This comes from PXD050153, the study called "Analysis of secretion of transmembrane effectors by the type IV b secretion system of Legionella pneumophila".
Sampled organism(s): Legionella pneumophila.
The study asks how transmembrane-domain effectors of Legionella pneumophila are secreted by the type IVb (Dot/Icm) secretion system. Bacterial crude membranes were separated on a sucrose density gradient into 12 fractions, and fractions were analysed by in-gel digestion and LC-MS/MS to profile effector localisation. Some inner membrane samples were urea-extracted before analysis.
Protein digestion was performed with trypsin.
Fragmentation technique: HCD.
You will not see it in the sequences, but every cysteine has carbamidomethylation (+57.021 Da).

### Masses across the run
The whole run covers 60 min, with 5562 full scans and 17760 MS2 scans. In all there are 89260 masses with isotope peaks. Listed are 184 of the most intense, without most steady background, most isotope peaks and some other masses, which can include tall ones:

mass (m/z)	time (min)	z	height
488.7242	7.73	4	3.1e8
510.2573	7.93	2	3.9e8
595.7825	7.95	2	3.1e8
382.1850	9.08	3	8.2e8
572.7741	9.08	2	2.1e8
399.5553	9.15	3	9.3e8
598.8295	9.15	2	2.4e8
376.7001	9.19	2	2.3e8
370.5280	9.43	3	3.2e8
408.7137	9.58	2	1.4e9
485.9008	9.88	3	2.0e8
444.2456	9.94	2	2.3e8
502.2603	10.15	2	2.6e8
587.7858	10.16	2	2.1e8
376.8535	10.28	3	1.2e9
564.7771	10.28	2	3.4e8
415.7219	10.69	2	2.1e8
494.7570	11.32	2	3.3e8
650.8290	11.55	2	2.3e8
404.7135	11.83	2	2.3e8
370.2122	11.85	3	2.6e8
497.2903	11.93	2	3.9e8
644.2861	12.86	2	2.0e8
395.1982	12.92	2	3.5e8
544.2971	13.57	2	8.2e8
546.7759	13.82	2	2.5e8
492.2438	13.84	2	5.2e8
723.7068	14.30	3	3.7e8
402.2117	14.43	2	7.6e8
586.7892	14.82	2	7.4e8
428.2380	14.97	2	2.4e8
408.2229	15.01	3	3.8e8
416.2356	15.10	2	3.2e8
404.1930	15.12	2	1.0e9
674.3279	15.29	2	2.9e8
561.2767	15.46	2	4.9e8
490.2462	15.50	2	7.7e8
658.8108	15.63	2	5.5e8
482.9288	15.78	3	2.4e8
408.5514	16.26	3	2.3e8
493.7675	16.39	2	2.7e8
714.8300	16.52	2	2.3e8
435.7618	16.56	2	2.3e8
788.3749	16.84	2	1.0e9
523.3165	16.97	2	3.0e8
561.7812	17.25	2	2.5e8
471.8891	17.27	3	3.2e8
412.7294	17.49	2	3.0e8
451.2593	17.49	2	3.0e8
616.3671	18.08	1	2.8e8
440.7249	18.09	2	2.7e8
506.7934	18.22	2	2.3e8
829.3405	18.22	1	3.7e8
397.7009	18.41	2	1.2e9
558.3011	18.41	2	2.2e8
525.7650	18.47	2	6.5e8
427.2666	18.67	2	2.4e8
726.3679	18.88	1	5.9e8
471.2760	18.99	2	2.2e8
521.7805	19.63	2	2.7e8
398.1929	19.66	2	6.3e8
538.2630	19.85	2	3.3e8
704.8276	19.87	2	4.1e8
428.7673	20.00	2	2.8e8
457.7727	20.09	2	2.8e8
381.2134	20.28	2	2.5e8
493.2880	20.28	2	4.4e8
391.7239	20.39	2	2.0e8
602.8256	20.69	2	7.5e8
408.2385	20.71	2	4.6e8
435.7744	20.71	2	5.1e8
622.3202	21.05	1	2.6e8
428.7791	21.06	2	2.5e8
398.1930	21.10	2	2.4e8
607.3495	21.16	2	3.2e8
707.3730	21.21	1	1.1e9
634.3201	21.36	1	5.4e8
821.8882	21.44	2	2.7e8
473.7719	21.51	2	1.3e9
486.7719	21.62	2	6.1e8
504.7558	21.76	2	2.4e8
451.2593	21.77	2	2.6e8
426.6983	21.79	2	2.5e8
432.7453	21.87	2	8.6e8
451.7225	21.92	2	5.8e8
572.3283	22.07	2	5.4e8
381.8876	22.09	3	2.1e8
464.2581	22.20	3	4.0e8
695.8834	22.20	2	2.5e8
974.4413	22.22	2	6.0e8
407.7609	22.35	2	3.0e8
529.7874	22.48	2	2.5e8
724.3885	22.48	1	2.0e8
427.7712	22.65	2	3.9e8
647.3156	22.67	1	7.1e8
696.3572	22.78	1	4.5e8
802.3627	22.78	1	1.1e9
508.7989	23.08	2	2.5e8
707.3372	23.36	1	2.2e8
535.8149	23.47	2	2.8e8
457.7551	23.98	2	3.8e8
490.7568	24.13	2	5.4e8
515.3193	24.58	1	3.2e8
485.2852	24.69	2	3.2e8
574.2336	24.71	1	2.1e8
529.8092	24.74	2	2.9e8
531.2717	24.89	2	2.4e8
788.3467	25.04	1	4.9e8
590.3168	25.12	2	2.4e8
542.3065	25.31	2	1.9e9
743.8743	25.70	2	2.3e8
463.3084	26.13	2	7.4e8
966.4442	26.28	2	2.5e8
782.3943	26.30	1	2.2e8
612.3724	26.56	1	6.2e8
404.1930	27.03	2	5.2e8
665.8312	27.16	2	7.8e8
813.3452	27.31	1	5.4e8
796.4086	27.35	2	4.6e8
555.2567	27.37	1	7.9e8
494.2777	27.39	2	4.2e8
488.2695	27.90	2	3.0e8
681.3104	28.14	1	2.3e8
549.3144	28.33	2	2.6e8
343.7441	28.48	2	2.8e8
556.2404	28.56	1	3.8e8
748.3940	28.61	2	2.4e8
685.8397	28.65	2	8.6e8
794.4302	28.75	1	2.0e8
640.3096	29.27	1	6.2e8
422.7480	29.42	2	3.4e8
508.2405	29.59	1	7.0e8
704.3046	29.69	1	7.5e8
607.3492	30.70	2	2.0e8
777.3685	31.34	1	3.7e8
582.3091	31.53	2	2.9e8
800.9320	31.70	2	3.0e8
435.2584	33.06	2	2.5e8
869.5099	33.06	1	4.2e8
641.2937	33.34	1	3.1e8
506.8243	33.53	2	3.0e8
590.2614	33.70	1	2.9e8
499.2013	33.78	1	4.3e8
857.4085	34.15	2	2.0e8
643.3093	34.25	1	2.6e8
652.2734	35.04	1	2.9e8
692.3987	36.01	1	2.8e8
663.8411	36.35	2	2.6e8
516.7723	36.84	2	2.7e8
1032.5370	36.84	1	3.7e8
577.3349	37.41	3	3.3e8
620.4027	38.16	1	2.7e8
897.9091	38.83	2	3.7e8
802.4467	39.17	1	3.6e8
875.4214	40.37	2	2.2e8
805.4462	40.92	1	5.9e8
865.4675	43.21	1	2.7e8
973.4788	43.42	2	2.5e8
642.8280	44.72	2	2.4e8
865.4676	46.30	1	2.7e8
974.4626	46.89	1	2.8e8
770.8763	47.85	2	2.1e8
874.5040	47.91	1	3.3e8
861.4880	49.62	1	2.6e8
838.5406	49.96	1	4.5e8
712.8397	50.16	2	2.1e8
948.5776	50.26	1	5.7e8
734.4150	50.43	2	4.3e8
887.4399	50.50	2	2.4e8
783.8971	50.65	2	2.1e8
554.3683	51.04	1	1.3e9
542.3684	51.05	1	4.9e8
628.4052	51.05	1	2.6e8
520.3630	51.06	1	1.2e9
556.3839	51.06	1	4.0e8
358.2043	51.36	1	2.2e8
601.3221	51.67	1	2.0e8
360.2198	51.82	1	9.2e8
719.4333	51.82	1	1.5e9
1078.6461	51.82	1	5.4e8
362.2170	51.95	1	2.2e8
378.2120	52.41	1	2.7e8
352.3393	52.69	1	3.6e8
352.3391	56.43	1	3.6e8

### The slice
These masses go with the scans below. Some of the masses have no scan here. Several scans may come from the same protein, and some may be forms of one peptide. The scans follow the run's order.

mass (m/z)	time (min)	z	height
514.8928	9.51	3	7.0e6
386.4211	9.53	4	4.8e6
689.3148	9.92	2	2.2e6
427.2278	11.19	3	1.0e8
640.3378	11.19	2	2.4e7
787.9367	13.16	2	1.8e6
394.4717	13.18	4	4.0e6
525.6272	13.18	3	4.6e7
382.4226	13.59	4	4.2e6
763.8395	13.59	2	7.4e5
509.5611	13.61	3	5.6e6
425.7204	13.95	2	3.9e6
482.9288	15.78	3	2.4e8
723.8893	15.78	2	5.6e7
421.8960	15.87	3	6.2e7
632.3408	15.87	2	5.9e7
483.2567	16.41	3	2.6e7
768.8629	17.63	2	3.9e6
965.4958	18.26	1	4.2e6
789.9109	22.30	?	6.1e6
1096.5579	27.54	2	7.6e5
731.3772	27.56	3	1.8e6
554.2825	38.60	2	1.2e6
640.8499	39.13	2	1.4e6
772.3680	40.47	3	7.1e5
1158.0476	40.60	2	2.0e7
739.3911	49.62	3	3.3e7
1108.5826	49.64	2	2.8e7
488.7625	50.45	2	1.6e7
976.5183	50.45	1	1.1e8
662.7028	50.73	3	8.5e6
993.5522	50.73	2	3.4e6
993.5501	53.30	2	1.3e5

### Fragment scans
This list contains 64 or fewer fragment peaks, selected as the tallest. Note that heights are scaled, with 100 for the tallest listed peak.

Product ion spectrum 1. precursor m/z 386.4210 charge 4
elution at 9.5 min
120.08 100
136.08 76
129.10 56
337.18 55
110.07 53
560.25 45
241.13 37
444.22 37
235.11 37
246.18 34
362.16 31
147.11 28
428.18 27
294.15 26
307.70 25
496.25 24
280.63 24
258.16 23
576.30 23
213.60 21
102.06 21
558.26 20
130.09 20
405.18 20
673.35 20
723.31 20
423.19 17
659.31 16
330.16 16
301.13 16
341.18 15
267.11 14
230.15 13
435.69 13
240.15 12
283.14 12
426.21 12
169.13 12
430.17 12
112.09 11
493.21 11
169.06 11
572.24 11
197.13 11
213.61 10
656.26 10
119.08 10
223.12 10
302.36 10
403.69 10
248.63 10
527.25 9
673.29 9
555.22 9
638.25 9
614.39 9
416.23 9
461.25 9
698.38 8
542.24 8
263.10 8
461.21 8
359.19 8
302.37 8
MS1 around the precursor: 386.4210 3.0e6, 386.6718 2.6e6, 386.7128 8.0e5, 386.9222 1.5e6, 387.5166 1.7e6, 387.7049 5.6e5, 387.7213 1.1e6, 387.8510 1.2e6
ID: TREGNDFYHEM[+15.9949]K
Match confidence: 0.99
Also possible: none
Identified fragments: 102.06 (imm. E), 110.07 (imm. H), 112.09 (imm. R-NH3), 120.08 (imm. F), 129.10 (y1-H2O), 130.09 (y1-NH3), 136.08 (imm. Y), 147.11 (y1), 213.61 (b4-H2O++), 230.15 (y2-CH4SO), 235.11 (internal DF-CO), 240.15 (b2-H2O), 241.13 (b2-NH3), 248.63 (y4-CH4SO++), 258.16 (b2), 263.10 (internal DF), 267.11 (internal HE), 280.63 (y4++), 294.15 (y2), 301.13 (internal YH), 330.16 (y5-CH4SO++), 359.19 (y3-CH4SO), 362.16 (y5++), 403.69 (y6-CH4SO++), 405.18 (y3-H2O), 416.23 (a4), 423.19 (y3), 426.21 (b4-H2O), 430.17 (internal YHE), 435.69 (y6++), 444.22 (b4), 461.21 (y7-CH4SO++), 493.21 (y7++), 496.25 (y4-CH4SO), 542.24 (y4-H2O), 558.26 (b5), 560.25 (y4), 656.26 (b6-NH3), 659.31 (y5-CH4SO), 673.29 (b6), 723.31 (y5)

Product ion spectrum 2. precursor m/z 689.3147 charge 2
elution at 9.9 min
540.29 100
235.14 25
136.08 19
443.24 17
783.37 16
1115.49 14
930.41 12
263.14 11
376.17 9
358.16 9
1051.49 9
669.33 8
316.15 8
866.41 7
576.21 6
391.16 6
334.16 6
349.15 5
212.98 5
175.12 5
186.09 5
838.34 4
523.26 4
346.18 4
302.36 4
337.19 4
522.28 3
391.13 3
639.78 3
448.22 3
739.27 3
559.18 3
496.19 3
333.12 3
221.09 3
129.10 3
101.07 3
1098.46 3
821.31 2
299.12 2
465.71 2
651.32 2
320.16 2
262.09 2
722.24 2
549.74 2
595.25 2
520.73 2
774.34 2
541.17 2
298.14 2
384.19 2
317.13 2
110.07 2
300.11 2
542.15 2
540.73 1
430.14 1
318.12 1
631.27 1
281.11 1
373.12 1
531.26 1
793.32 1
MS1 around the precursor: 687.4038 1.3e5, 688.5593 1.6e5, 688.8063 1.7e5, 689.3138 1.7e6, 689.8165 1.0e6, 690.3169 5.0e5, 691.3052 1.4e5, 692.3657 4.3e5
ID: VYGQM[+15.9949]NEPPGNR
Match confidence: 0.99
Also possible: none
Identified fragments: 101.07 (imm. Q), 136.08 (imm. Y), 175.12 (y1), 186.09 (internal GQ), 221.09 (internal YG), 235.14 (a2), 262.09 (internal M[+15.9949]N), 263.14 (b2), 320.16 (b3), 333.12 (internal GQM[+15.9949]), 346.18 (y3), 349.15 (internal YGQ), 373.12 (internal M[+15.9949]NE-H2O), 391.13 (internal M[+15.9949]NE), 443.24 (y4), 448.22 (b4), 465.71 (y8++), 496.19 (internal YGQM[+15.9949]), 520.73 (y9-H2O++), 523.26 (y5-NH3), 531.26 (b5-CH4SO), 540.29 (y5), 549.74 (y10-NH3++), 595.25 (b5), 631.27 (y11-NH3++), 639.78 (y11++), 651.32 (y6-H2O), 669.33 (y6), 774.34 (b7-CH4SO), 783.37 (y7), 821.31 (b7-NH3), 838.34 (b7), 866.41 (y8-CH4SO), 930.41 (y8), 1051.49 (y10-CH4SO), 1098.46 (y10-NH3), 1115.49 (y10)

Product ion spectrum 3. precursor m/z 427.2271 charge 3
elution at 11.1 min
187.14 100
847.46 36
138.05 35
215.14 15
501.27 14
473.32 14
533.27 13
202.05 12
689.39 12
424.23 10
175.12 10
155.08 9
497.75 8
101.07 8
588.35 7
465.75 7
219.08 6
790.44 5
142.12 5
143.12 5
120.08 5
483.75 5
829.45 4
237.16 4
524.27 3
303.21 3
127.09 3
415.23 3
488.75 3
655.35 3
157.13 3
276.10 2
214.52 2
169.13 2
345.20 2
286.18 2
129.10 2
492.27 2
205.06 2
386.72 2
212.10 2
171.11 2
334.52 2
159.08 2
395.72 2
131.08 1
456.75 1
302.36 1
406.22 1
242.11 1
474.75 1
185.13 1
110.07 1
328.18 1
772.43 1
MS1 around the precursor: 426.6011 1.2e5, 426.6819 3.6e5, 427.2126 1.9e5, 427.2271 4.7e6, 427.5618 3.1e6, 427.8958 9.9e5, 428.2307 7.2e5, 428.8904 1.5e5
ID: TIAM[+15.9949]GTTDGLKR
Match confidence: 0.99
Also possible: none
Identified fragments: 131.08 (internal GT-CO), 143.12 (internal GL-CO), 157.13 (internal IA-CO), 159.08 (internal GT), 171.11 (internal GL), 175.12 (y1), 185.13 (internal IA), 187.14 (a2), 205.06 (internal M[+15.9949]G), 215.14 (b2), 219.08 (internal AM[+15.9949]), 237.16 (y4++), 276.10 (internal AM[+15.9949]G), 286.18 (b3), 303.21 (y2), 345.20 (y6++), 386.72 (y7-H2O++), 395.72 (y7++), 415.23 (y8-H2O++), 424.23 (y8++), 465.75 (y9-CH4SO++), 473.32 (y4), 488.75 (y9-H2O++), 497.75 (y9++), 501.27 (y10-CH4SO++), 524.27 (y10-H2O++), 533.27 (y10++), 588.35 (y5), 689.39 (y6), 772.43 (y7-H2O), 790.44 (y7), 829.45 (y8-H2O), 847.46 (y8)

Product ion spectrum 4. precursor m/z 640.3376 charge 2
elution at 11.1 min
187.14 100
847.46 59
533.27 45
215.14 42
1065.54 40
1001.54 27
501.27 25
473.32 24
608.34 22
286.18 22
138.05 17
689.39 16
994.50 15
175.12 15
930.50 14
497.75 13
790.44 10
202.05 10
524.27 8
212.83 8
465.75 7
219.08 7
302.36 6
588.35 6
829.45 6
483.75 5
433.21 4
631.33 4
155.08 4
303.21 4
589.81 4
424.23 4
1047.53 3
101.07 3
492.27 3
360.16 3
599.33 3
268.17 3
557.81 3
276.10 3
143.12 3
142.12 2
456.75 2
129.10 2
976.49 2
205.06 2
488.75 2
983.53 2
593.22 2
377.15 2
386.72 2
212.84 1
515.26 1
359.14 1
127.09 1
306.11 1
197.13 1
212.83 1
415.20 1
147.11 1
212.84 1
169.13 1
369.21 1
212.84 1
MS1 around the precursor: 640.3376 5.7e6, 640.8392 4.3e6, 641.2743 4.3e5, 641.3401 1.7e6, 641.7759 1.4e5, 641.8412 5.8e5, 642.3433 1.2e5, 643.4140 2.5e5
Same neutral mass as scan 3, in a different charge state and at about the same time. The peaks in common include that scan's y4, y5, y6, y7, y8, y8++, y9++ and y10++.
ID: TIAM[+15.9949]GTTDGLKR
Match confidence: 0.99
Also possible: none
Identified fragments: 175.12 (y1), 187.14 (a2), 197.13 (b2-H2O), 205.06 (internal M[+15.9949]G), 215.14 (b2), 219.08 (internal AM[+15.9949]), 268.17 (b3-H2O), 276.10 (internal AM[+15.9949]G), 286.18 (b3), 303.21 (y2), 306.11 (internal M[+15.9949]GT), 369.21 (b4-CH4SO), 377.15 (internal AM[+15.9949]GT), 386.72 (y7-H2O++), 415.20 (b4-H2O), 424.23 (y8++), 433.21 (b4), 465.75 (y9-CH4SO++), 473.32 (y4), 488.75 (y9-H2O++), 497.75 (y9++), 501.27 (y10-CH4SO++), 524.27 (y10-H2O++), 533.27 (y10++), 557.81 (y11-CH4SO++), 588.35 (y5), 589.81 (y11++), 608.34 (precursor-CH4SO++), 631.33 (precursor-H2O++), 689.39 (y6), 790.44 (y7), 829.45 (y8-H2O), 847.46 (y8), 930.50 (y9-CH4SO), 976.49 (y9-H2O), 994.50 (y9), 1001.54 (y10-CH4SO), 1047.53 (y10-H2O), 1065.54 (y10)

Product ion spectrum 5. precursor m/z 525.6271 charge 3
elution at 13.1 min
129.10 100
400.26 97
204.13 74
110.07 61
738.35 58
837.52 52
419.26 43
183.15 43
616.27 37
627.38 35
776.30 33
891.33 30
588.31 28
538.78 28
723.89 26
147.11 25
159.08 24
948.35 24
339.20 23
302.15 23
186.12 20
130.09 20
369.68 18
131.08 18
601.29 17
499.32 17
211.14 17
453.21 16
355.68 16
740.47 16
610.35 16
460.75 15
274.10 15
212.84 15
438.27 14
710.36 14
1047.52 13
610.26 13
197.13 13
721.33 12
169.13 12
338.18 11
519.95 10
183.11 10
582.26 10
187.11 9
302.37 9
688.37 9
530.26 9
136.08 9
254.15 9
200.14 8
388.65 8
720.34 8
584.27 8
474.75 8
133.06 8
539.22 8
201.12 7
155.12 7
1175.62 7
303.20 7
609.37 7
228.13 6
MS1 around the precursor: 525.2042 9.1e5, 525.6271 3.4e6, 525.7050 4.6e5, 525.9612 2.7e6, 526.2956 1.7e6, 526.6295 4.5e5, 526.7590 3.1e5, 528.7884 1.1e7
ID: KAENTGHPIQVPVGK
Match confidence: 0.99
Also possible: none
Identified fragments: 110.07 (imm. H), 129.10 (y1-H2O), 130.09 (y1-NH3), 131.08 (internal TG-CO), 147.11 (y1), 159.08 (internal TG), 169.13 (internal VP-CO), 183.11 (b2-NH3), 183.15 (internal PI-CO), 186.12 (y2-H2O), 187.11 (y2-NH3), 197.13 (internal VP), 200.14 (b2), 204.13 (y2), 211.14 (internal PI), 228.13 (internal QV), 254.15 (internal PVG), 303.20 (y3), 339.20 (internal PIQ), 369.68 (b7++), 400.26 (y4), 419.26 (y8++), 438.27 (internal PIQV), 474.75 (b9++), 499.32 (y5), 519.95 (precursor-NH3+++), 530.26 (b10-NH3++), 538.78 (b10++), 584.27 (b6-NH3), 588.31 (b11++), 601.29 (b6), 610.35 (y6-NH3), 627.38 (y6), 688.37 (y13++), 710.36 (a7), 720.34 (b7-H2O), 721.33 (b7-NH3), 723.89 (y14++), 738.35 (b7), 740.47 (y7), 837.52 (y8), 1175.62 (b11)

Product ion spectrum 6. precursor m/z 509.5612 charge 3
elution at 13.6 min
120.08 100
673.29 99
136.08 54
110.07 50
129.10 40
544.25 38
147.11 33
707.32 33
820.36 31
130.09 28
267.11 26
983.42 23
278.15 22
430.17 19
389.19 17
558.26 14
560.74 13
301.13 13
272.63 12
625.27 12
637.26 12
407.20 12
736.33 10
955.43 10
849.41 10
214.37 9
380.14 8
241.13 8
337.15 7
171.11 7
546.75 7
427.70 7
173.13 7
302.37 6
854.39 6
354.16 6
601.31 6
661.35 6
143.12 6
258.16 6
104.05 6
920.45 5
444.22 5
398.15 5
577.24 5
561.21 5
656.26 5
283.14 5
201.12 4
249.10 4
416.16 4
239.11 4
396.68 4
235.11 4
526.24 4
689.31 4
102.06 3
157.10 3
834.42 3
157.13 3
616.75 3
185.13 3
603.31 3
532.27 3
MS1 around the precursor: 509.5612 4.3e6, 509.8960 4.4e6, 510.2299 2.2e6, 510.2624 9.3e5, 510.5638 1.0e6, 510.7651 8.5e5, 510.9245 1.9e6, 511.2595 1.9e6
Against scan 1, this peptide measures about 15.99 Da lighter. The peaks in common include scan 1's b2, b4, b5, b6 and y1. Shifted by that mass, divided by the ion's charge: that scan's y2 to 278.15, y3 to 407.20, y4 to 544.25, y4++ to 272.63, y5 to 707.32.
ID: TREGNDFYHEMK
Match confidence: 0.99
Also possible: none
Identified fragments: 102.06 (imm. E), 104.05 (imm. M), 110.07 (imm. H), 120.08 (imm. F), 129.10 (y1-H2O), 130.09 (y1-NH3), 136.08 (imm. Y), 147.11 (y1), 239.11 (internal HE-CO), 241.13 (b2-NH3), 249.10 (internal HE-H2O), 258.16 (b2), 267.11 (internal HE), 272.63 (y4++), 278.15 (y2), 301.13 (internal YH), 337.15 (b6++), 354.16 (y5++), 380.14 (internal HEM-H2O), 389.19 (y3-H2O), 398.15 (internal HEM), 407.20 (y3), 427.70 (y6++), 430.17 (internal YHE), 444.22 (b4), 526.24 (y4-H2O), 544.25 (y4), 558.26 (b5), 560.74 (b9++), 561.21 (internal YHEM), 577.24 (internal FYHE), 616.75 (b10-NH3++), 625.27 (b10++), 656.26 (b6-NH3), 673.29 (b6), 689.31 (y5-H2O), 707.32 (y5), 820.36 (b7), 854.39 (y6), 955.43 (a8), 983.42 (b8)

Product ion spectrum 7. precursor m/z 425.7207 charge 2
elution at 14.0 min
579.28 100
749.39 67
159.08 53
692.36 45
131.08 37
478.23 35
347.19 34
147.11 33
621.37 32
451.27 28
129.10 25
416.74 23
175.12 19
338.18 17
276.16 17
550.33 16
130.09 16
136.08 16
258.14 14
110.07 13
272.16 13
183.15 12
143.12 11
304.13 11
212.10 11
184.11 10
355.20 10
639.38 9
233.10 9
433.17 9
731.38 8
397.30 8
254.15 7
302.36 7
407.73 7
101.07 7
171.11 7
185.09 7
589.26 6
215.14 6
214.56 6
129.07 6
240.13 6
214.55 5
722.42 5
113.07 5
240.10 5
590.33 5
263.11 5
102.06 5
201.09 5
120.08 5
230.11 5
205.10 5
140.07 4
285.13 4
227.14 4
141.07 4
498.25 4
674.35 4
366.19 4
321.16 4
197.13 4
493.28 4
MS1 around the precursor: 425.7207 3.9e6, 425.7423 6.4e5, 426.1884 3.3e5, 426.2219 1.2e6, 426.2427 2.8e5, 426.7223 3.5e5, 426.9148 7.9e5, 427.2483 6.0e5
ID: TGLTMAEK
Match confidence: 0.99
Also possible: none
Identified fragments: 102.06 (imm. E), 129.10 (y1-H2O), 130.09 (y1-NH3), 131.08 (a2), 141.07 (b2-H2O), 143.12 (internal GL-CO), 147.11 (y1), 159.08 (b2), 171.11 (internal GL), 197.13 (internal LT-H2O), 201.09 (internal AE), 205.10 (internal TM-CO), 215.14 (internal LT), 233.10 (internal TM), 254.15 (b3-H2O), 258.14 (y2-H2O), 272.16 (b3), 276.16 (y2), 304.13 (internal TMA), 347.19 (y3), 355.20 (b4-H2O), 366.19 (y7-H2O++), 433.17 (internal TMAE), 478.23 (y4), 579.28 (y5), 674.35 (y6-H2O), 692.36 (y6), 731.38 (y7-H2O), 749.39 (y7)

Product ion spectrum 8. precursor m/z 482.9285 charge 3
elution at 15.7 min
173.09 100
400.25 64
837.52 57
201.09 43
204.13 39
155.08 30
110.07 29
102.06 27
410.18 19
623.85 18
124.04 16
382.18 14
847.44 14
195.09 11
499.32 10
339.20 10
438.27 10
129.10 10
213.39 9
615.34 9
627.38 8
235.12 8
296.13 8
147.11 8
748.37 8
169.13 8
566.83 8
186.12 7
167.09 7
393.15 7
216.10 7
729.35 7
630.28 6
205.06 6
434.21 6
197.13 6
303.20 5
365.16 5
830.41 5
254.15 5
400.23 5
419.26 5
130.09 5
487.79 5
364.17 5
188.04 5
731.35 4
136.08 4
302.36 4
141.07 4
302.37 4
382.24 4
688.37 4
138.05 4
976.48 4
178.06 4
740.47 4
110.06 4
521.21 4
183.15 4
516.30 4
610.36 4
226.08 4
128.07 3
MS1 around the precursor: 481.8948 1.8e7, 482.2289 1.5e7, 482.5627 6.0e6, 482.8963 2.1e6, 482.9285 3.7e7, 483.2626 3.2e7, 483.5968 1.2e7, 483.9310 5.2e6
Compared with scan 5, the neutral mass is about 128.10 Da lighter. The peaks in common include scan 5's y3, y4, y5, y6, y7, y8, y8++ and y13++.
ID: AENTGHPIQVPVGK
Match confidence: 0.99
Also possible: none
Identified fragments: 102.06 (imm. E), 110.07 (imm. H), 129.10 (y1-H2O), 130.09 (y1-NH3), 147.11 (y1), 167.09 (internal GH-CO), 169.13 (internal VP-CO), 173.09 (a2), 186.12 (y2-H2O), 195.09 (internal GH), 197.13 (internal VP), 201.09 (b2), 204.13 (y2), 216.10 (internal NT), 235.12 (internal HP), 254.15 (internal PVG), 296.13 (internal TGH), 303.20 (y3), 339.20 (internal PIQ), 382.24 (y4-H2O), 400.25 (y4), 410.18 (internal NTGH), 419.26 (y8++), 438.27 (internal PIQV), 487.79 (y9++), 499.32 (y5), 516.30 (y10++), 566.83 (y11++), 610.36 (y6-NH3), 615.34 (y12-NH3++), 623.85 (y12++), 627.38 (y6), 688.37 (y13++), 740.47 (y7), 837.52 (y8)

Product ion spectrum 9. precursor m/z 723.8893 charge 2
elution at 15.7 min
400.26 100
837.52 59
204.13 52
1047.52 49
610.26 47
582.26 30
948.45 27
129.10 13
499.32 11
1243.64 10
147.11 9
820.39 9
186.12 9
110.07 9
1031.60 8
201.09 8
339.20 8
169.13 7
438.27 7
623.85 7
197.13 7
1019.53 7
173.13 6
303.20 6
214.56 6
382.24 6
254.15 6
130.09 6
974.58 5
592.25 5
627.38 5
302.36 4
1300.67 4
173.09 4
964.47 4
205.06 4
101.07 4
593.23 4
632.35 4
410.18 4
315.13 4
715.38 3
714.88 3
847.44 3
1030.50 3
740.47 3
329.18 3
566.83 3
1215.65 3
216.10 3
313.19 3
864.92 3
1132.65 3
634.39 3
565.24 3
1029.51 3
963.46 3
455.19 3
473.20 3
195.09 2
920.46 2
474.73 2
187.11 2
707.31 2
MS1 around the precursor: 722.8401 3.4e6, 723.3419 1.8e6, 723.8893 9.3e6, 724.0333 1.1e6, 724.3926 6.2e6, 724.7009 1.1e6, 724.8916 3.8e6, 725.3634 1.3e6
Same neutral mass as scan 8, in a different charge state and at about the same time. Shared peaks include that scan's y3, y4, y5, y6, y7, y8, y11++ and y12++.
ID: AENTGHPIQVPVGK
Match confidence: 0.99
Also possible: none
Identified fragments: 101.07 (imm. Q), 110.07 (imm. H), 129.10 (y1-H2O), 130.09 (y1-NH3), 147.11 (y1), 169.13 (internal VP-CO), 173.09 (a2), 186.12 (y2-H2O), 187.11 (y2-NH3), 195.09 (internal GH), 197.13 (internal VP), 201.09 (b2), 204.13 (y2), 216.10 (internal NT), 254.15 (internal PVG), 303.20 (y3), 315.13 (b3), 339.20 (internal PIQ), 382.24 (y4-H2O), 400.26 (y4), 410.18 (internal NTGH), 438.27 (internal PIQV), 455.19 (b5-H2O), 473.20 (b5), 474.73 (b9++), 499.32 (y5), 566.83 (y11++), 582.26 (a6), 592.25 (b6-H2O), 593.23 (b6-NH3), 610.26 (b6), 623.85 (y12++), 627.38 (y6), 634.39 (internal PIQVPV), 707.31 (b7), 714.88 (precursor-H2O++), 715.38 (precursor-NH3++), 740.47 (y7), 820.39 (b8), 837.52 (y8), 920.46 (a9), 948.45 (b9), 974.58 (y9), 1019.53 (a10), 1029.51 (b10-H2O), 1030.50 (b10-NH3), 1031.60 (y10), 1047.52 (b10), 1132.65 (y11), 1215.65 (a12), 1243.64 (b12), 1300.67 (b13)

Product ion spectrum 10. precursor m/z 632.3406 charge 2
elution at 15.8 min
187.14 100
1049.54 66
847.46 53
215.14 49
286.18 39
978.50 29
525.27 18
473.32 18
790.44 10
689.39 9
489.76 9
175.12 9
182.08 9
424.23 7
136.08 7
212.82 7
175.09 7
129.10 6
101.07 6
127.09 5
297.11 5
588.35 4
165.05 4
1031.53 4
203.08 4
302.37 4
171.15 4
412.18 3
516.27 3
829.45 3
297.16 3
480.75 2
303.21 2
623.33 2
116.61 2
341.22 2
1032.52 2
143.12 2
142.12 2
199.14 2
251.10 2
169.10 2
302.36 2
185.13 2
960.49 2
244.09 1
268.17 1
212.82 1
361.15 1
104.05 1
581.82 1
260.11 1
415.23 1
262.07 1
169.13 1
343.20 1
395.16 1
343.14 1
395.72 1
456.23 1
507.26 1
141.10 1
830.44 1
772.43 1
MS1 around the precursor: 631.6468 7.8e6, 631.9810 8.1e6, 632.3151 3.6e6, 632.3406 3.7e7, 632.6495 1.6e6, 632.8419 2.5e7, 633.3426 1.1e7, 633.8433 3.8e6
Relative to scan 3, the neutral mass is about 15.99 Da lighter. Shared peaks include that scan's y2, y4, y5, y6, y7, y7++, y8 and y8++. Moved by the same mass, divided by the ion's charge: scan 3's y9++ to 489.76, y10++ to 525.27.
ID: TIAMGTTDGLKR
Match confidence: 0.99
Also possible: none
Identified fragments: 104.05 (imm. M), 175.09 (internal AM-CO), 175.12 (y1), 185.13 (internal IA), 187.14 (a2), 203.08 (internal AM), 215.14 (b2), 260.11 (internal AMG), 268.17 (b3-H2O), 286.18 (b3), 303.21 (y2), 361.15 (internal AMGT), 395.72 (y7++), 415.23 (y8-H2O++), 424.23 (y8++), 456.23 (b5-H2O), 473.32 (y4), 480.75 (y9-H2O++), 489.76 (y9++), 516.27 (y10-H2O++), 525.27 (y10++), 581.82 (y11++), 588.35 (y5), 623.33 (precursor-H2O++), 689.39 (y6), 772.43 (y7-H2O), 790.44 (y7), 829.45 (y8-H2O), 830.44 (y8-NH3), 847.46 (y8), 960.49 (y9-H2O), 978.50 (y9), 1031.53 (y10-H2O), 1032.52 (y10-NH3), 1049.54 (y10)

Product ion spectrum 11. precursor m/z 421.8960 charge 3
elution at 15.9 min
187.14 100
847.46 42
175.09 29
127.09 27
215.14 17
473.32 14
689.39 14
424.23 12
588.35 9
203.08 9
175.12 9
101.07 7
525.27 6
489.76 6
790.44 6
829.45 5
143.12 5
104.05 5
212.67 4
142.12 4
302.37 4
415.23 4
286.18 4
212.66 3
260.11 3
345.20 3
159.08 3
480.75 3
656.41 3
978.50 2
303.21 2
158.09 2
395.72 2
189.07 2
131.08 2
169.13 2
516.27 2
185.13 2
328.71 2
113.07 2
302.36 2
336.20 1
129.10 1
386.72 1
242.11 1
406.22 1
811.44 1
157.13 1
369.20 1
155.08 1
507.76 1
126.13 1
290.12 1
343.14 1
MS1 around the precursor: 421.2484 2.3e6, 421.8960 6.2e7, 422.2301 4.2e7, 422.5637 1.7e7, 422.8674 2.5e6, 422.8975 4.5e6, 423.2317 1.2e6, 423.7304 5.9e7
The same neutral mass as scan 10, at another charge and at about the same time. The peaks in common include scan 10's y6, y7, y7++, y8, y8++, y9, y9++ and y10++.
ID: TIAMGTTDGLKR
Match confidence: 0.99
Also possible: none
Identified fragments: 104.05 (imm. M), 131.08 (internal GT-CO), 157.13 (internal IA-CO), 158.09 (y1-NH3), 159.08 (internal GT), 175.09 (internal AM-CO), 175.12 (y1), 185.13 (internal IA), 187.14 (a2), 189.07 (internal MG), 203.08 (internal AM), 215.14 (b2), 260.11 (internal AMG), 286.18 (b3), 290.12 (internal MGT), 303.21 (y2), 336.20 (y6-H2O++), 345.20 (y6++), 386.72 (y7-H2O++), 395.72 (y7++), 415.23 (y8-H2O++), 424.23 (y8++), 473.32 (y4), 480.75 (y9-H2O++), 489.76 (y9++), 516.27 (y10-H2O++), 525.27 (y10++), 588.35 (y5), 689.39 (y6), 790.44 (y7), 829.45 (y8-H2O), 847.46 (y8), 978.50 (y9)

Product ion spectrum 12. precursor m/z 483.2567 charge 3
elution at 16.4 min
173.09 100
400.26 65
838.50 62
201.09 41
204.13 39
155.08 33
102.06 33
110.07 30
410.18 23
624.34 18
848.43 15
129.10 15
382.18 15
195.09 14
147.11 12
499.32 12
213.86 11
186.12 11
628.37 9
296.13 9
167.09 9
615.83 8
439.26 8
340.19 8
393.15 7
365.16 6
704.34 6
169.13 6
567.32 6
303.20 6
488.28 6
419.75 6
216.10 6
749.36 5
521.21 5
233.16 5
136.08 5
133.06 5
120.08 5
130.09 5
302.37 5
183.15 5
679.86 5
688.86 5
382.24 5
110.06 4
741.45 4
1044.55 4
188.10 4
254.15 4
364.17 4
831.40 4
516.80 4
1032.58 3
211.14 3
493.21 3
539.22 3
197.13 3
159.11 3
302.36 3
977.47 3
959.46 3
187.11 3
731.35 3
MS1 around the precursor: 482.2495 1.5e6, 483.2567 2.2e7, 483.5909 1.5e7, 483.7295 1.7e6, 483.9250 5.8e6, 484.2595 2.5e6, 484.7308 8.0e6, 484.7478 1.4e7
Relative to scan 9, the neutral mass is about 0.98 Da heavier. The peaks in common include scan 9's b2, y1, y2, y3, y4 and y5. Shifted by that mass, divided by the ion's charge: that scan's y6 to 628.37, y7 to 741.45, y8 to 838.50, y10 to 1032.58, y11++ to 567.32.
ID: AENTGHPIQ[+0.9840]VPVGK
Match confidence: 0.99
Also possible: none
Identified fragments: 102.06 (imm. E), 110.07 (imm. H), 129.10 (y1-H2O), 130.09 (y1-NH3), 147.11 (y1), 167.09 (internal GH-CO), 169.13 (internal VP-CO), 173.09 (a2), 183.15 (internal PI-CO), 186.12 (y2-H2O), 187.11 (y2-NH3), 188.10 (internal NT-CO), 195.09 (internal GH), 197.13 (internal VP), 201.09 (b2), 204.13 (y2), 211.14 (internal PI), 216.10 (internal NT), 254.15 (internal PVG), 296.13 (internal TGH), 303.20 (y3), 340.19 (internal PIQ[+0.9840]), 382.24 (y4-H2O), 400.26 (y4), 410.18 (internal NTGH), 419.75 (y8++), 439.26 (internal PIQ[+0.9840]V), 488.28 (y9++), 499.32 (y5), 516.80 (y10++), 567.32 (y11++), 615.83 (y12-NH3++), 624.34 (y12++), 628.37 (y6), 679.86 (y13-H2O++), 688.86 (y13++), 741.45 (y7), 838.50 (y8), 1032.58 (y10)

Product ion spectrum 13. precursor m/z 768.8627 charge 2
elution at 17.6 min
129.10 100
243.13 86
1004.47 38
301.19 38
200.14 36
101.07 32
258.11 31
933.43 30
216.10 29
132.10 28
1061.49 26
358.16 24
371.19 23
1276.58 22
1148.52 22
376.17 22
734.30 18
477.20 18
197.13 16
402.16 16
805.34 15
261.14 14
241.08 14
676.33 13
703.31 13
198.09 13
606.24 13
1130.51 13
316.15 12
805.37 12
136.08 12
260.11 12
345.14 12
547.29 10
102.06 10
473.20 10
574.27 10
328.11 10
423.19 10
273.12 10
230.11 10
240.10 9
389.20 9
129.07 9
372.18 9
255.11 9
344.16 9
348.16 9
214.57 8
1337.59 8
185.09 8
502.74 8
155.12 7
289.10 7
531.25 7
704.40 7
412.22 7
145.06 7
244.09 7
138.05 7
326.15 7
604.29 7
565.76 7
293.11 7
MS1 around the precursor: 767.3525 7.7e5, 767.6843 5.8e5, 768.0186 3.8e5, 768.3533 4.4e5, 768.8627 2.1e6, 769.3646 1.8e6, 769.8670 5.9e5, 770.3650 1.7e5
ID: KAPSYEEQAGSQEL
Match confidence: 0.99
Also possible: none
Identified fragments: 101.07 (imm. Q), 102.06 (imm. E), 129.07 (internal AG), 132.10 (y1), 136.08 (imm. Y), 145.06 (internal GS), 185.09 (internal PS), 198.09 (internal SQ-H2O), 200.14 (b2), 216.10 (internal SQ), 230.11 (internal EQ-CO), 240.10 (internal EQ-H2O), 243.13 (y2-H2O), 255.11 (internal GSQ-H2O), 258.11 (internal EQ), 261.14 (y2), 273.12 (internal GSQ), 293.11 (internal YE), 344.16 (internal QAGS), 345.14 (internal SQE), 348.16 (internal PSY), 371.19 (y3-H2O), 372.18 (y3-NH3), 389.20 (y3), 402.16 (internal GSQE), 477.20 (internal PSYE), 502.74 (b9++), 531.25 (b10++), 547.29 (b5), 565.76 (b11-H2O++), 604.29 (y6), 606.24 (internal PSYEE), 676.33 (b6), 703.31 (b13++), 734.30 (internal PSYEEQ), 805.37 (b7), 933.43 (b8), 1004.47 (b9), 1061.49 (b10), 1130.51 (b11-H2O), 1148.52 (b11), 1276.58 (b12), 1337.59 (y12)

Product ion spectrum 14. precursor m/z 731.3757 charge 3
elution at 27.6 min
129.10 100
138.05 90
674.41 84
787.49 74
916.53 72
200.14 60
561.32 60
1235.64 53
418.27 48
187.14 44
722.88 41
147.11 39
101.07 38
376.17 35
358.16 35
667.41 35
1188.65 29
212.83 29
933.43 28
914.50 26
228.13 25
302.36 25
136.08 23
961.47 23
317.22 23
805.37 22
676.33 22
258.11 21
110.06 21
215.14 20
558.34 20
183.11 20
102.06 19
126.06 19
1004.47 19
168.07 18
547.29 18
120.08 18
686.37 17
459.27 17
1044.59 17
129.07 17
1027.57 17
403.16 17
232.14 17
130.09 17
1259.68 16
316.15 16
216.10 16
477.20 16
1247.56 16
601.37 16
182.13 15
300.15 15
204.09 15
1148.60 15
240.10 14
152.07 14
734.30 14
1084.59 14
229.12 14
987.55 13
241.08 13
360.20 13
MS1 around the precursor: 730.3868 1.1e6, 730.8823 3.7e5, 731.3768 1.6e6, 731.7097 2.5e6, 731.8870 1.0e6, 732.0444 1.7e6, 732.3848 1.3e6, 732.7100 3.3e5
Against scan 13, this peptide measures about 655.39 Da heavier. Recurring here: that scan's b2, b5, b6, b7, b8 and b9. Shifted by that mass: scan 13's y1 to 787.49 (y7 here), y2 to 916.53 (y8 here), y3 to 1044.59 (y9 here), y6 to 1259.68 (y12 here).
ID: KAPSYEEQAGSQELLE[+14.0157]TGIK
Match confidence: 0.90
Also possible: none
Identified fragments: 101.07 (imm. Q), 102.06 (imm. E), 129.07 (internal AG), 129.10 (y1-H2O), 130.09 (y1-NH3), 136.08 (imm. Y), 147.11 (y1), 182.13 (b2-H2O), 183.11 (b2-NH3), 200.14 (b2), 216.10 (internal SQ), 240.10 (internal EQ-H2O), 258.11 (internal EQ), 317.22 (y3), 418.27 (y4), 477.20 (internal PSYE), 547.29 (b5), 561.32 (y5), 674.41 (y6), 676.33 (b6), 734.30 (internal PSYEEQ), 787.49 (y7), 805.37 (b7), 916.53 (y8), 933.43 (b8), 1004.47 (b9), 1027.57 (y9-NH3), 1044.59 (y9), 1188.65 (y11), 1259.68 (y12)

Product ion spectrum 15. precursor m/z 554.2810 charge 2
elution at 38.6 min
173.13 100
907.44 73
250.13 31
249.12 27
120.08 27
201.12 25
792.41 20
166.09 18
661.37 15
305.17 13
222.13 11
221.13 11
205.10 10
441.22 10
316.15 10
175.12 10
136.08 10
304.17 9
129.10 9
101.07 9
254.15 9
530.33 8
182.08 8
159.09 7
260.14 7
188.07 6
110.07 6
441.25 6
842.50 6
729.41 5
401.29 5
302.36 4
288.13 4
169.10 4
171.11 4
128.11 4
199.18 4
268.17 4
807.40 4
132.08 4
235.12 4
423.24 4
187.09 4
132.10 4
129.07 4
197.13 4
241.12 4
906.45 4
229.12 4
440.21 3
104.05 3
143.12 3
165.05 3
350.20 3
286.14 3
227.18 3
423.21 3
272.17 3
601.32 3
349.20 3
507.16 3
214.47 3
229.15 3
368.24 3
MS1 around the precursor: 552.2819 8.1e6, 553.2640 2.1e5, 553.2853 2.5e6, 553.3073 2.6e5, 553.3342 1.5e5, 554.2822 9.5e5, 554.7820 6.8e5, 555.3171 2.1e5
ID: TVN[+0.9840]MMELIR
Match confidence: 0.99
Also possible: none
Identified fragments: 104.05 (imm. M), 173.13 (a2), 175.12 (y1), 199.18 (internal LI-CO), 201.12 (b2), 227.18 (internal LI), 316.15 (b3), 401.29 (y3), 507.16 (internal N[+0.9840]MME), 530.33 (y4), 661.37 (y5), 792.41 (y6), 907.44 (y7)

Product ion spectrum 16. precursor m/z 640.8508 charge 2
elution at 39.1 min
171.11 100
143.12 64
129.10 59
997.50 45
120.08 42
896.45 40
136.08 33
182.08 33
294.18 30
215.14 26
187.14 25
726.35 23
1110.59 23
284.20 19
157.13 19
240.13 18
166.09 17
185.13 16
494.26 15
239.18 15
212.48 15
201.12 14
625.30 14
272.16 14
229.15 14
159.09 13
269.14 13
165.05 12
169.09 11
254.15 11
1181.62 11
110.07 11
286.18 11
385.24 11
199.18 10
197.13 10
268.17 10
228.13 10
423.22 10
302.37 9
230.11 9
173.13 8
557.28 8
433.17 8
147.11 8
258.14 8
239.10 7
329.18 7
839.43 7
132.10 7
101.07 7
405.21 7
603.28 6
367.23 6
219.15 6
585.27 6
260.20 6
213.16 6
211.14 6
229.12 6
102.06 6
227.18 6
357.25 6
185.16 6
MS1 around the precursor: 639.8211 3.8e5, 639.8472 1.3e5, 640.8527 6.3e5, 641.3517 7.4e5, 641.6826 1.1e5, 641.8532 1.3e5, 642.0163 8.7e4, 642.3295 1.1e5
ID: VALTGLTMAEKF
Match confidence: 0.99
Also possible: none
Identified fragments: 102.06 (imm. E), 120.08 (imm. F), 143.12 (a2), 157.13 (internal AL-CO), 166.09 (y1), 171.11 (b2), 185.13 (internal AL), 187.14 (internal LT-CO), 197.13 (internal LT-H2O), 215.14 (internal LT), 240.13 (internal EK-H2O), 254.15 (internal LTG-H2O), 258.14 (internal EK), 268.17 (internal ALT-H2O), 272.16 (internal LTG), 284.20 (b3), 286.18 (internal ALT), 294.18 (y2), 329.18 (internal AEK), 357.25 (a4), 367.23 (b4-H2O), 385.24 (b4), 405.21 (y3-H2O), 423.22 (y3), 433.17 (internal TMAE), 494.26 (y4), 625.30 (y5), 726.35 (y6), 839.43 (y7), 896.45 (y8), 997.50 (y9), 1110.59 (y10), 1181.62 (y11)

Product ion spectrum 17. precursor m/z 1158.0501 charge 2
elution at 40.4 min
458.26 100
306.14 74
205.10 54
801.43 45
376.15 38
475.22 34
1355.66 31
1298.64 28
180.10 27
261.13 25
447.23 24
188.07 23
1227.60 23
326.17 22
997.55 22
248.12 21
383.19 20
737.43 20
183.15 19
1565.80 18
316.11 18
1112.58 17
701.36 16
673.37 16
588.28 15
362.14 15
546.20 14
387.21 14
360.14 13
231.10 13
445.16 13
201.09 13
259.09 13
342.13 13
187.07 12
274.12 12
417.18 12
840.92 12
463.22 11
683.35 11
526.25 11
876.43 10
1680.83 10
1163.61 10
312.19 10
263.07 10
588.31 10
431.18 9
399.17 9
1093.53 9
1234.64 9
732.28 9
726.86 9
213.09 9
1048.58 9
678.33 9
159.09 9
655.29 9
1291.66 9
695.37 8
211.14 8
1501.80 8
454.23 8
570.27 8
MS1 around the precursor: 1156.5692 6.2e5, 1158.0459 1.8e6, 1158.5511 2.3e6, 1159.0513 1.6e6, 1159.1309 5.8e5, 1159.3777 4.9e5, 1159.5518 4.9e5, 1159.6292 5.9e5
ID: IM[+15.9949]DVLGRPVDDAGPIDAEETW
Match confidence: 0.99
Also possible: none
Identified fragments: 159.09 (imm. W), 183.15 (internal PI-CO), 187.07 (internal DA), 201.09 (internal AE), 205.10 (y1), 211.14 (internal PI), 213.09 (internal ET-H2O), 231.10 (internal ET), 259.09 (internal EE), 261.13 (b2), 263.07 (internal M[+15.9949]D), 306.14 (y2), 316.11 (internal DAE), 326.17 (internal PID), 342.13 (internal EET-H2O), 360.14 (internal EET), 362.14 (internal M[+15.9949]DV), 376.15 (b3), 383.19 (internal GPID), 417.18 (y3-H2O), 431.18 (internal AEET), 445.16 (internal DAEE), 447.23 (a4), 475.22 (b4), 526.25 (internal PIDAE), 588.31 (b5), 655.29 (internal PIDAEE), 678.33 (b13++), 726.86 (b14++), 732.28 (y6-H2O), 737.43 (b7-CH4SO), 801.43 (b7), 840.92 (b16++), 876.43 (b17++), 997.55 (b9), 1048.58 (b10-CH4SO), 1112.58 (b10), 1163.61 (b11-CH4SO), 1227.60 (b11), 1234.64 (b12-CH4SO), 1291.66 (b13-CH4SO), 1298.64 (b12), 1355.66 (b13), 1501.80 (b15-CH4SO), 1565.80 (b15), 1680.83 (b16)

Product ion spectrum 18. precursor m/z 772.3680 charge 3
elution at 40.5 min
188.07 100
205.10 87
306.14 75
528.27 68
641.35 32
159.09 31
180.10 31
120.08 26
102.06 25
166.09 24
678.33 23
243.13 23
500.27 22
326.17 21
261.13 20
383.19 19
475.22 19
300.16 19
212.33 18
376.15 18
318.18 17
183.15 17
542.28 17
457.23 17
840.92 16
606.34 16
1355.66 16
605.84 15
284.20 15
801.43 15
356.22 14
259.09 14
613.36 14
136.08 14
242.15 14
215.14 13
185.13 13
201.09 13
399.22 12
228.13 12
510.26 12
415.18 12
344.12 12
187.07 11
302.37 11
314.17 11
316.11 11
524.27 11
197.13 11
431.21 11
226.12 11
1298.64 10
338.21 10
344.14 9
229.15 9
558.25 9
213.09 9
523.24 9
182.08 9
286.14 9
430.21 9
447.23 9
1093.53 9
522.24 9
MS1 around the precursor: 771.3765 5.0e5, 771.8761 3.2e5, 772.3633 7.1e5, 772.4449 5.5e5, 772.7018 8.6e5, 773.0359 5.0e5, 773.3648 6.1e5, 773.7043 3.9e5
Same neutral mass as scan 17, at another charge and at about the same time. The peaks in common include scan 17's b4, b7, b12, b13, b13++, b16++, y1 and y2.
ID: IM[+15.9949]DVLGRPVDDAGPIDAEETW
Match confidence: 0.90
Also possible: none
Identified fragments: 102.06 (imm. E), 159.09 (imm. W), 197.13 (b2-CH4SO), 205.10 (y1), 226.12 (internal AGP), 261.13 (b2), 300.16 (internal IDA), 306.14 (y2), 316.11 (internal DAE), 326.17 (internal PID), 376.15 (b3), 383.19 (internal GPID), 447.23 (a4), 475.22 (b4), 678.33 (b13++), 801.43 (b7), 840.92 (b16++), 1298.64 (b12), 1355.66 (b13)

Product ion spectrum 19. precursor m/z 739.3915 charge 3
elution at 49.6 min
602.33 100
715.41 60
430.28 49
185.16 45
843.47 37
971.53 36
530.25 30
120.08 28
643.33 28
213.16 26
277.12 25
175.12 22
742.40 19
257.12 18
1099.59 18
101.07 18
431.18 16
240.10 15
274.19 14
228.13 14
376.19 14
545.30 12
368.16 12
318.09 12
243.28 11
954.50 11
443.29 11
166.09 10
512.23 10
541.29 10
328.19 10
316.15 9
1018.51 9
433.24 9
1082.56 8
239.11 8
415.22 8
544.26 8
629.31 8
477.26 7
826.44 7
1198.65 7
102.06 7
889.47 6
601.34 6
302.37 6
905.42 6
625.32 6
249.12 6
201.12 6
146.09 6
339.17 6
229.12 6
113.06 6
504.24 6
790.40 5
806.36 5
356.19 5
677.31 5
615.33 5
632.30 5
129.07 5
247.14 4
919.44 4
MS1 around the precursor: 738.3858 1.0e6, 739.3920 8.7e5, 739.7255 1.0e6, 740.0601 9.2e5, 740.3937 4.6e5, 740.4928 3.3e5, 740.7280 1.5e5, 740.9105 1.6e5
ID: LVDSDLVFEVQQQLGDGVVR
Match confidence: 0.99
Also possible: none
Identified fragments: 101.07 (imm. Q), 102.06 (imm. E), 120.08 (imm. F), 175.12 (y1), 185.16 (a2), 201.12 (internal DL-CO), 213.16 (b2), 228.13 (internal VQ), 229.12 (internal DL), 247.14 (internal VF), 249.12 (internal FE-CO), 257.12 (internal QQ), 274.19 (y2), 277.12 (internal FE), 316.15 (internal SDL), 318.09 (internal DSD), 328.19 (b3), 356.19 (internal VQQ), 376.19 (internal VFE), 415.22 (b4), 430.28 (y4), 431.18 (internal DSDL), 477.26 (y9-H2O++), 504.24 (internal FEVQ), 512.23 (b5-H2O), 530.25 (b5), 541.29 (y10-H2O++), 545.30 (y5), 602.33 (y6), 615.33 (a6), 625.32 (b6-H2O), 643.33 (b6), 715.41 (y7), 742.40 (b7), 826.44 (y8-NH3), 843.47 (y8), 889.47 (b8), 954.50 (y9-NH3), 971.53 (y9), 1018.51 (b9), 1082.56 (y10-NH3), 1099.59 (y10), 1198.65 (y11)

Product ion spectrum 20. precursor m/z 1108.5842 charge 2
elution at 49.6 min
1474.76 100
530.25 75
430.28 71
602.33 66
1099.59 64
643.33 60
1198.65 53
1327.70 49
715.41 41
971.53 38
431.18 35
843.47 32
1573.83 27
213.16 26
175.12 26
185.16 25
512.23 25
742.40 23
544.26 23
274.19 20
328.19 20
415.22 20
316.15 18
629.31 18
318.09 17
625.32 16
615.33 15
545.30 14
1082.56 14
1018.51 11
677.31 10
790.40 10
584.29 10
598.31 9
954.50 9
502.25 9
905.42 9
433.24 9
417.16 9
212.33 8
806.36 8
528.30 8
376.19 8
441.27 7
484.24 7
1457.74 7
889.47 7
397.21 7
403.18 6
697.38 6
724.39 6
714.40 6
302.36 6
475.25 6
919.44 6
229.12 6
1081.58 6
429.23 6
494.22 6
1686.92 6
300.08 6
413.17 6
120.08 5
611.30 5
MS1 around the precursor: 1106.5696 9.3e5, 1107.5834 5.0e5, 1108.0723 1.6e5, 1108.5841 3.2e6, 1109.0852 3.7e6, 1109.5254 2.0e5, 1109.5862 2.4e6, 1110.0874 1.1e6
The same neutral mass as scan 19, in a different charge state and at about the same time. The peaks in common include that scan's y4, y5, y6, y7, y8, y9, y10 and y11.
ID: LVDSDLVFEVQQQLGDGVVR
Match confidence: 0.99
Also possible: none
Identified fragments: 120.08 (imm. F), 175.12 (y1), 185.16 (a2), 213.16 (b2), 229.12 (internal DL), 274.19 (y2), 300.08 (internal DSD-H2O), 316.15 (internal SDL), 318.09 (internal DSD), 328.19 (b3), 376.19 (internal VFE), 397.21 (b4-H2O), 415.22 (b4), 417.16 (internal VDSD), 430.28 (y4), 431.18 (internal DSDL), 475.25 (internal DLVF), 502.25 (a5), 512.23 (b5-H2O), 530.25 (b5), 545.30 (y5), 602.33 (y6), 615.33 (a6), 625.32 (b6-H2O), 643.33 (b6), 714.40 (a7), 715.41 (y7), 724.39 (b7-H2O), 742.40 (b7), 843.47 (y8), 889.47 (b8), 954.50 (y9-NH3), 971.53 (y9), 1018.51 (b9), 1081.58 (y10-H2O), 1082.56 (y10-NH3), 1099.59 (y10), 1198.65 (y11), 1327.70 (y12), 1457.74 (y13-NH3), 1474.76 (y13), 1573.83 (y14), 1686.92 (y15)

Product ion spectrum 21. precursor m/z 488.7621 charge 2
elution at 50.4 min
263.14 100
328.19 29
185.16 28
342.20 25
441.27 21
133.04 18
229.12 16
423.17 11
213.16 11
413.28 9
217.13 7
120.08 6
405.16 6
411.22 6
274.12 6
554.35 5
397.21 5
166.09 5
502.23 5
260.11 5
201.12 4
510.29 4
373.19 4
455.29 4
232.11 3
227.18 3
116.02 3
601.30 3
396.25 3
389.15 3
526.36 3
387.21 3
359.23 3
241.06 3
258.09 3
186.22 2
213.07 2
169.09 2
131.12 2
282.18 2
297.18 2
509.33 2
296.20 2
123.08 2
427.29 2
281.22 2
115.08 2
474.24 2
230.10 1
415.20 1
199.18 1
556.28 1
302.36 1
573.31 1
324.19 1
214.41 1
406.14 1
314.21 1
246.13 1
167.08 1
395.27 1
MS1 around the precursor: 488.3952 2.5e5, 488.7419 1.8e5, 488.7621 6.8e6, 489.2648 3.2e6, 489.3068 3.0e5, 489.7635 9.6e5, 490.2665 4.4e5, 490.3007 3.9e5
ID: VIDLLCPF
Match confidence: 0.99
Also possible: none
Identified fragments: 120.08 (imm. F), 133.04 (imm. C(cam)), 166.09 (y1), 185.16 (a2), 199.18 (internal LL-CO), 201.12 (internal ID-CO), 213.16 (b2), 227.18 (internal LL), 229.12 (internal ID), 230.10 (internal CP-CO), 246.13 (internal LC-CO), 258.09 (internal CP), 263.14 (y2), 274.12 (internal LC), 328.19 (b3), 342.20 (internal IDL), 387.21 (internal LLC), 405.16 (y3-H2O), 413.28 (a4), 423.17 (y3), 441.27 (b4), 455.29 (internal IDLL), 502.23 (internal DLLC), 526.36 (a5), 554.35 (b5)

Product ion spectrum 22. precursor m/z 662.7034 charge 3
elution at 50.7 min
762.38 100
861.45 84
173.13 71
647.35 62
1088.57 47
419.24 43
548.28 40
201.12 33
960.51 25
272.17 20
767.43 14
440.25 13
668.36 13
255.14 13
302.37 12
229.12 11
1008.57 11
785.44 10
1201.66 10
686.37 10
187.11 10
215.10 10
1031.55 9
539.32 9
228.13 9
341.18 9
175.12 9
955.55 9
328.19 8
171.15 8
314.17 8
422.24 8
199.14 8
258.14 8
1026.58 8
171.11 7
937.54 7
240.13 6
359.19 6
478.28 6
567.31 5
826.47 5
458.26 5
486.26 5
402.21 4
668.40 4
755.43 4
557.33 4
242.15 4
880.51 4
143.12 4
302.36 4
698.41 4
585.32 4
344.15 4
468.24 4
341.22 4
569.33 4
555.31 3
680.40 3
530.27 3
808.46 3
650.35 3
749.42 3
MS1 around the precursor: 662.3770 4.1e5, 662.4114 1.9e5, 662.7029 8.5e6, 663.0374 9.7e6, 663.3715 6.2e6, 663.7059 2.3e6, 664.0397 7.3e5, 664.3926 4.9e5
ID: SLGTVVEVIGAVVDVEFPR
Match confidence: 0.99
Also possible: none
Identified fragments: 143.12 (internal LG-CO), 171.11 (internal LG), 171.15 (internal VV-CO), 173.13 (a2), 175.12 (y1), 187.11 (internal VD-CO), 199.14 (internal VV), 201.12 (b2), 215.10 (internal VD), 228.13 (internal GAV), 229.12 (internal VE), 240.13 (b3-H2O), 242.15 (internal IGA), 255.14 (y2-NH3), 258.14 (b3), 272.17 (y2), 314.17 (internal VVD), 328.19 (internal VVE), 341.18 (b4-H2O), 341.22 (internal VIGA), 344.15 (internal DVE), 359.19 (b4), 402.21 (y3-NH3), 419.24 (y3), 440.25 (b5-H2O), 458.26 (b5), 530.27 (y4-H2O), 539.32 (b6-H2O), 548.28 (y4), 557.33 (b6), 647.35 (y5), 668.36 (b7-H2O), 686.37 (b7), 762.38 (y6), 767.43 (b8-H2O), 785.44 (b8), 861.45 (y7), 880.51 (b9-H2O), 937.54 (b10-H2O), 955.55 (b10), 960.51 (y8), 1008.57 (b11-H2O), 1026.58 (b11), 1031.55 (y9), 1088.57 (y10), 1201.66 (y11)

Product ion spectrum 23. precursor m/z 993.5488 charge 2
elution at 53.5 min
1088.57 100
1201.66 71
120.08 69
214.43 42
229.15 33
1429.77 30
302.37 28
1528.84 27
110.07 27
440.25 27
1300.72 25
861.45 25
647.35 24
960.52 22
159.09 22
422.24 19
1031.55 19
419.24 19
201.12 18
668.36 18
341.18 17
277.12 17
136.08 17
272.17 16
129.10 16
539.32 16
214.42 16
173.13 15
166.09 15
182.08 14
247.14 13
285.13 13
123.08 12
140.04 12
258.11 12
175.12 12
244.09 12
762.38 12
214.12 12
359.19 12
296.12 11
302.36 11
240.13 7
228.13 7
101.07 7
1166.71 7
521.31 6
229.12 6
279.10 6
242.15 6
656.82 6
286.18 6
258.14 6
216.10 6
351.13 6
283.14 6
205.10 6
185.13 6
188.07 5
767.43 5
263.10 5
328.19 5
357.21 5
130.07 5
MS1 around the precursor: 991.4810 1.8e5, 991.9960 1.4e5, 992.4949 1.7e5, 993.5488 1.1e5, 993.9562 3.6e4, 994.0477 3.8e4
Same neutral mass as scan 22, in a different charge state, but 3 min later. The peaks in common include scan 22's y3, y5, y6, y7, y8, y9, y10 and y11.
ID: SLGTVVEVIGAVVDVEFPR
Match confidence: 0.99
Also possible: none
Identified fragments: 120.08 (imm. F), 173.13 (a2), 175.12 (y1), 201.12 (b2), 228.13 (internal GAV), 229.12 (internal VE), 240.13 (b3-H2O), 242.15 (internal IGA), 258.14 (b3), 272.17 (y2), 277.12 (internal EF), 328.19 (internal VVE), 341.18 (b4-H2O), 357.21 (internal GTVV), 359.19 (b4), 419.24 (y3), 440.25 (b5-H2O), 539.32 (b6-H2O), 647.35 (y5), 668.36 (b7-H2O), 762.38 (y6), 767.43 (b8-H2O), 861.45 (y7), 960.52 (y8), 1031.55 (y9), 1088.57 (y10), 1201.66 (y11), 1300.72 (y12), 1429.77 (y13), 1528.84 (y14)

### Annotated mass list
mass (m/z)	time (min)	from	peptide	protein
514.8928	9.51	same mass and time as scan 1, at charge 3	TREGNDFYHEM[+15.9949]K	atpD
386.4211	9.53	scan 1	TREGNDFYHEM[+15.9949]K	atpD
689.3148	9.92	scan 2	VYGQM[+15.9949]NEPPGNR	atpD
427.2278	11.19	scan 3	TIAM[+15.9949]GTTDGLKR	atpD
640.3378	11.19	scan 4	TIAM[+15.9949]GTTDGLKR	atpD
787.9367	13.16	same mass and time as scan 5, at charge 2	KAENTGHPIQVPVGK	atpD
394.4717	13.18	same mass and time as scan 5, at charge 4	KAENTGHPIQVPVGK	atpD
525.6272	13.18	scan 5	KAENTGHPIQVPVGK	atpD
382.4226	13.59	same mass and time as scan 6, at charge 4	TREGNDFYHEMK	atpD
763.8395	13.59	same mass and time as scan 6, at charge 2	TREGNDFYHEMK	atpD
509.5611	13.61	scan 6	TREGNDFYHEMK	atpD
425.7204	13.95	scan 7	TGLTMAEK	atpD
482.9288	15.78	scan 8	AENTGHPIQVPVGK	atpD
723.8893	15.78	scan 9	AENTGHPIQVPVGK	atpD
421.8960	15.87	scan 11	TIAMGTTDGLKR	atpD
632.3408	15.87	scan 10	TIAMGTTDGLKR	atpD
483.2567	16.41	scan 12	AENTGHPIQ[+0.9840]VPVGK	atpD
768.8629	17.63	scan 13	KAPSYEEQAGSQEL	atpD
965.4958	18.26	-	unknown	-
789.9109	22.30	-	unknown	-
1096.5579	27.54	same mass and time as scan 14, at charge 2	KAPSYEEQAGSQELLE[+14.0157]TGIK	atpD
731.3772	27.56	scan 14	KAPSYEEQAGSQELLE[+14.0157]TGIK	atpD
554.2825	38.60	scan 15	TVN[+0.9840]MMELIR	atpD
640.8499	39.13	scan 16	VALTGLTMAEKF	atpD
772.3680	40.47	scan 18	IM[+15.9949]DVLGRPVDDAGPIDAEETW	atpD
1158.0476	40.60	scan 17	IM[+15.9949]DVLGRPVDDAGPIDAEETW	atpD
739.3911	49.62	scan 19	LVDSDLVFEVQQQLGDGVVR	atpD
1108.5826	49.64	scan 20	LVDSDLVFEVQQQLGDGVVR	atpD
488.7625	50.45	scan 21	VIDLLCPF	atpD
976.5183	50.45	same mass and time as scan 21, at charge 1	VIDLLCPF	atpD
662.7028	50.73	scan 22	SLGTVVEVIGAVVDVEFPR	atpD
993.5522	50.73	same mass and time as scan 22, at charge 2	SLGTVVEVIGAVVDVEFPR	atpD
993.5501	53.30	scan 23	SLGTVVEVIGAVVDVEFPR	atpD

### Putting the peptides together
- Scans 1, 2, 3, 4, 5, 6, 7, 8, 9, 10, 11, 12, 13, 14, 15, 16, 17, 18, 19, 20, 21, 22 and 23: 14 peptides of ATP synthase subunit beta (atpD, Q5ZRA1). These scans cover residues 2-20, 32-63, 66-80, 86-106, 111-138, 155-163, 182-193, 204-215 and 218-229 of its 458 residues.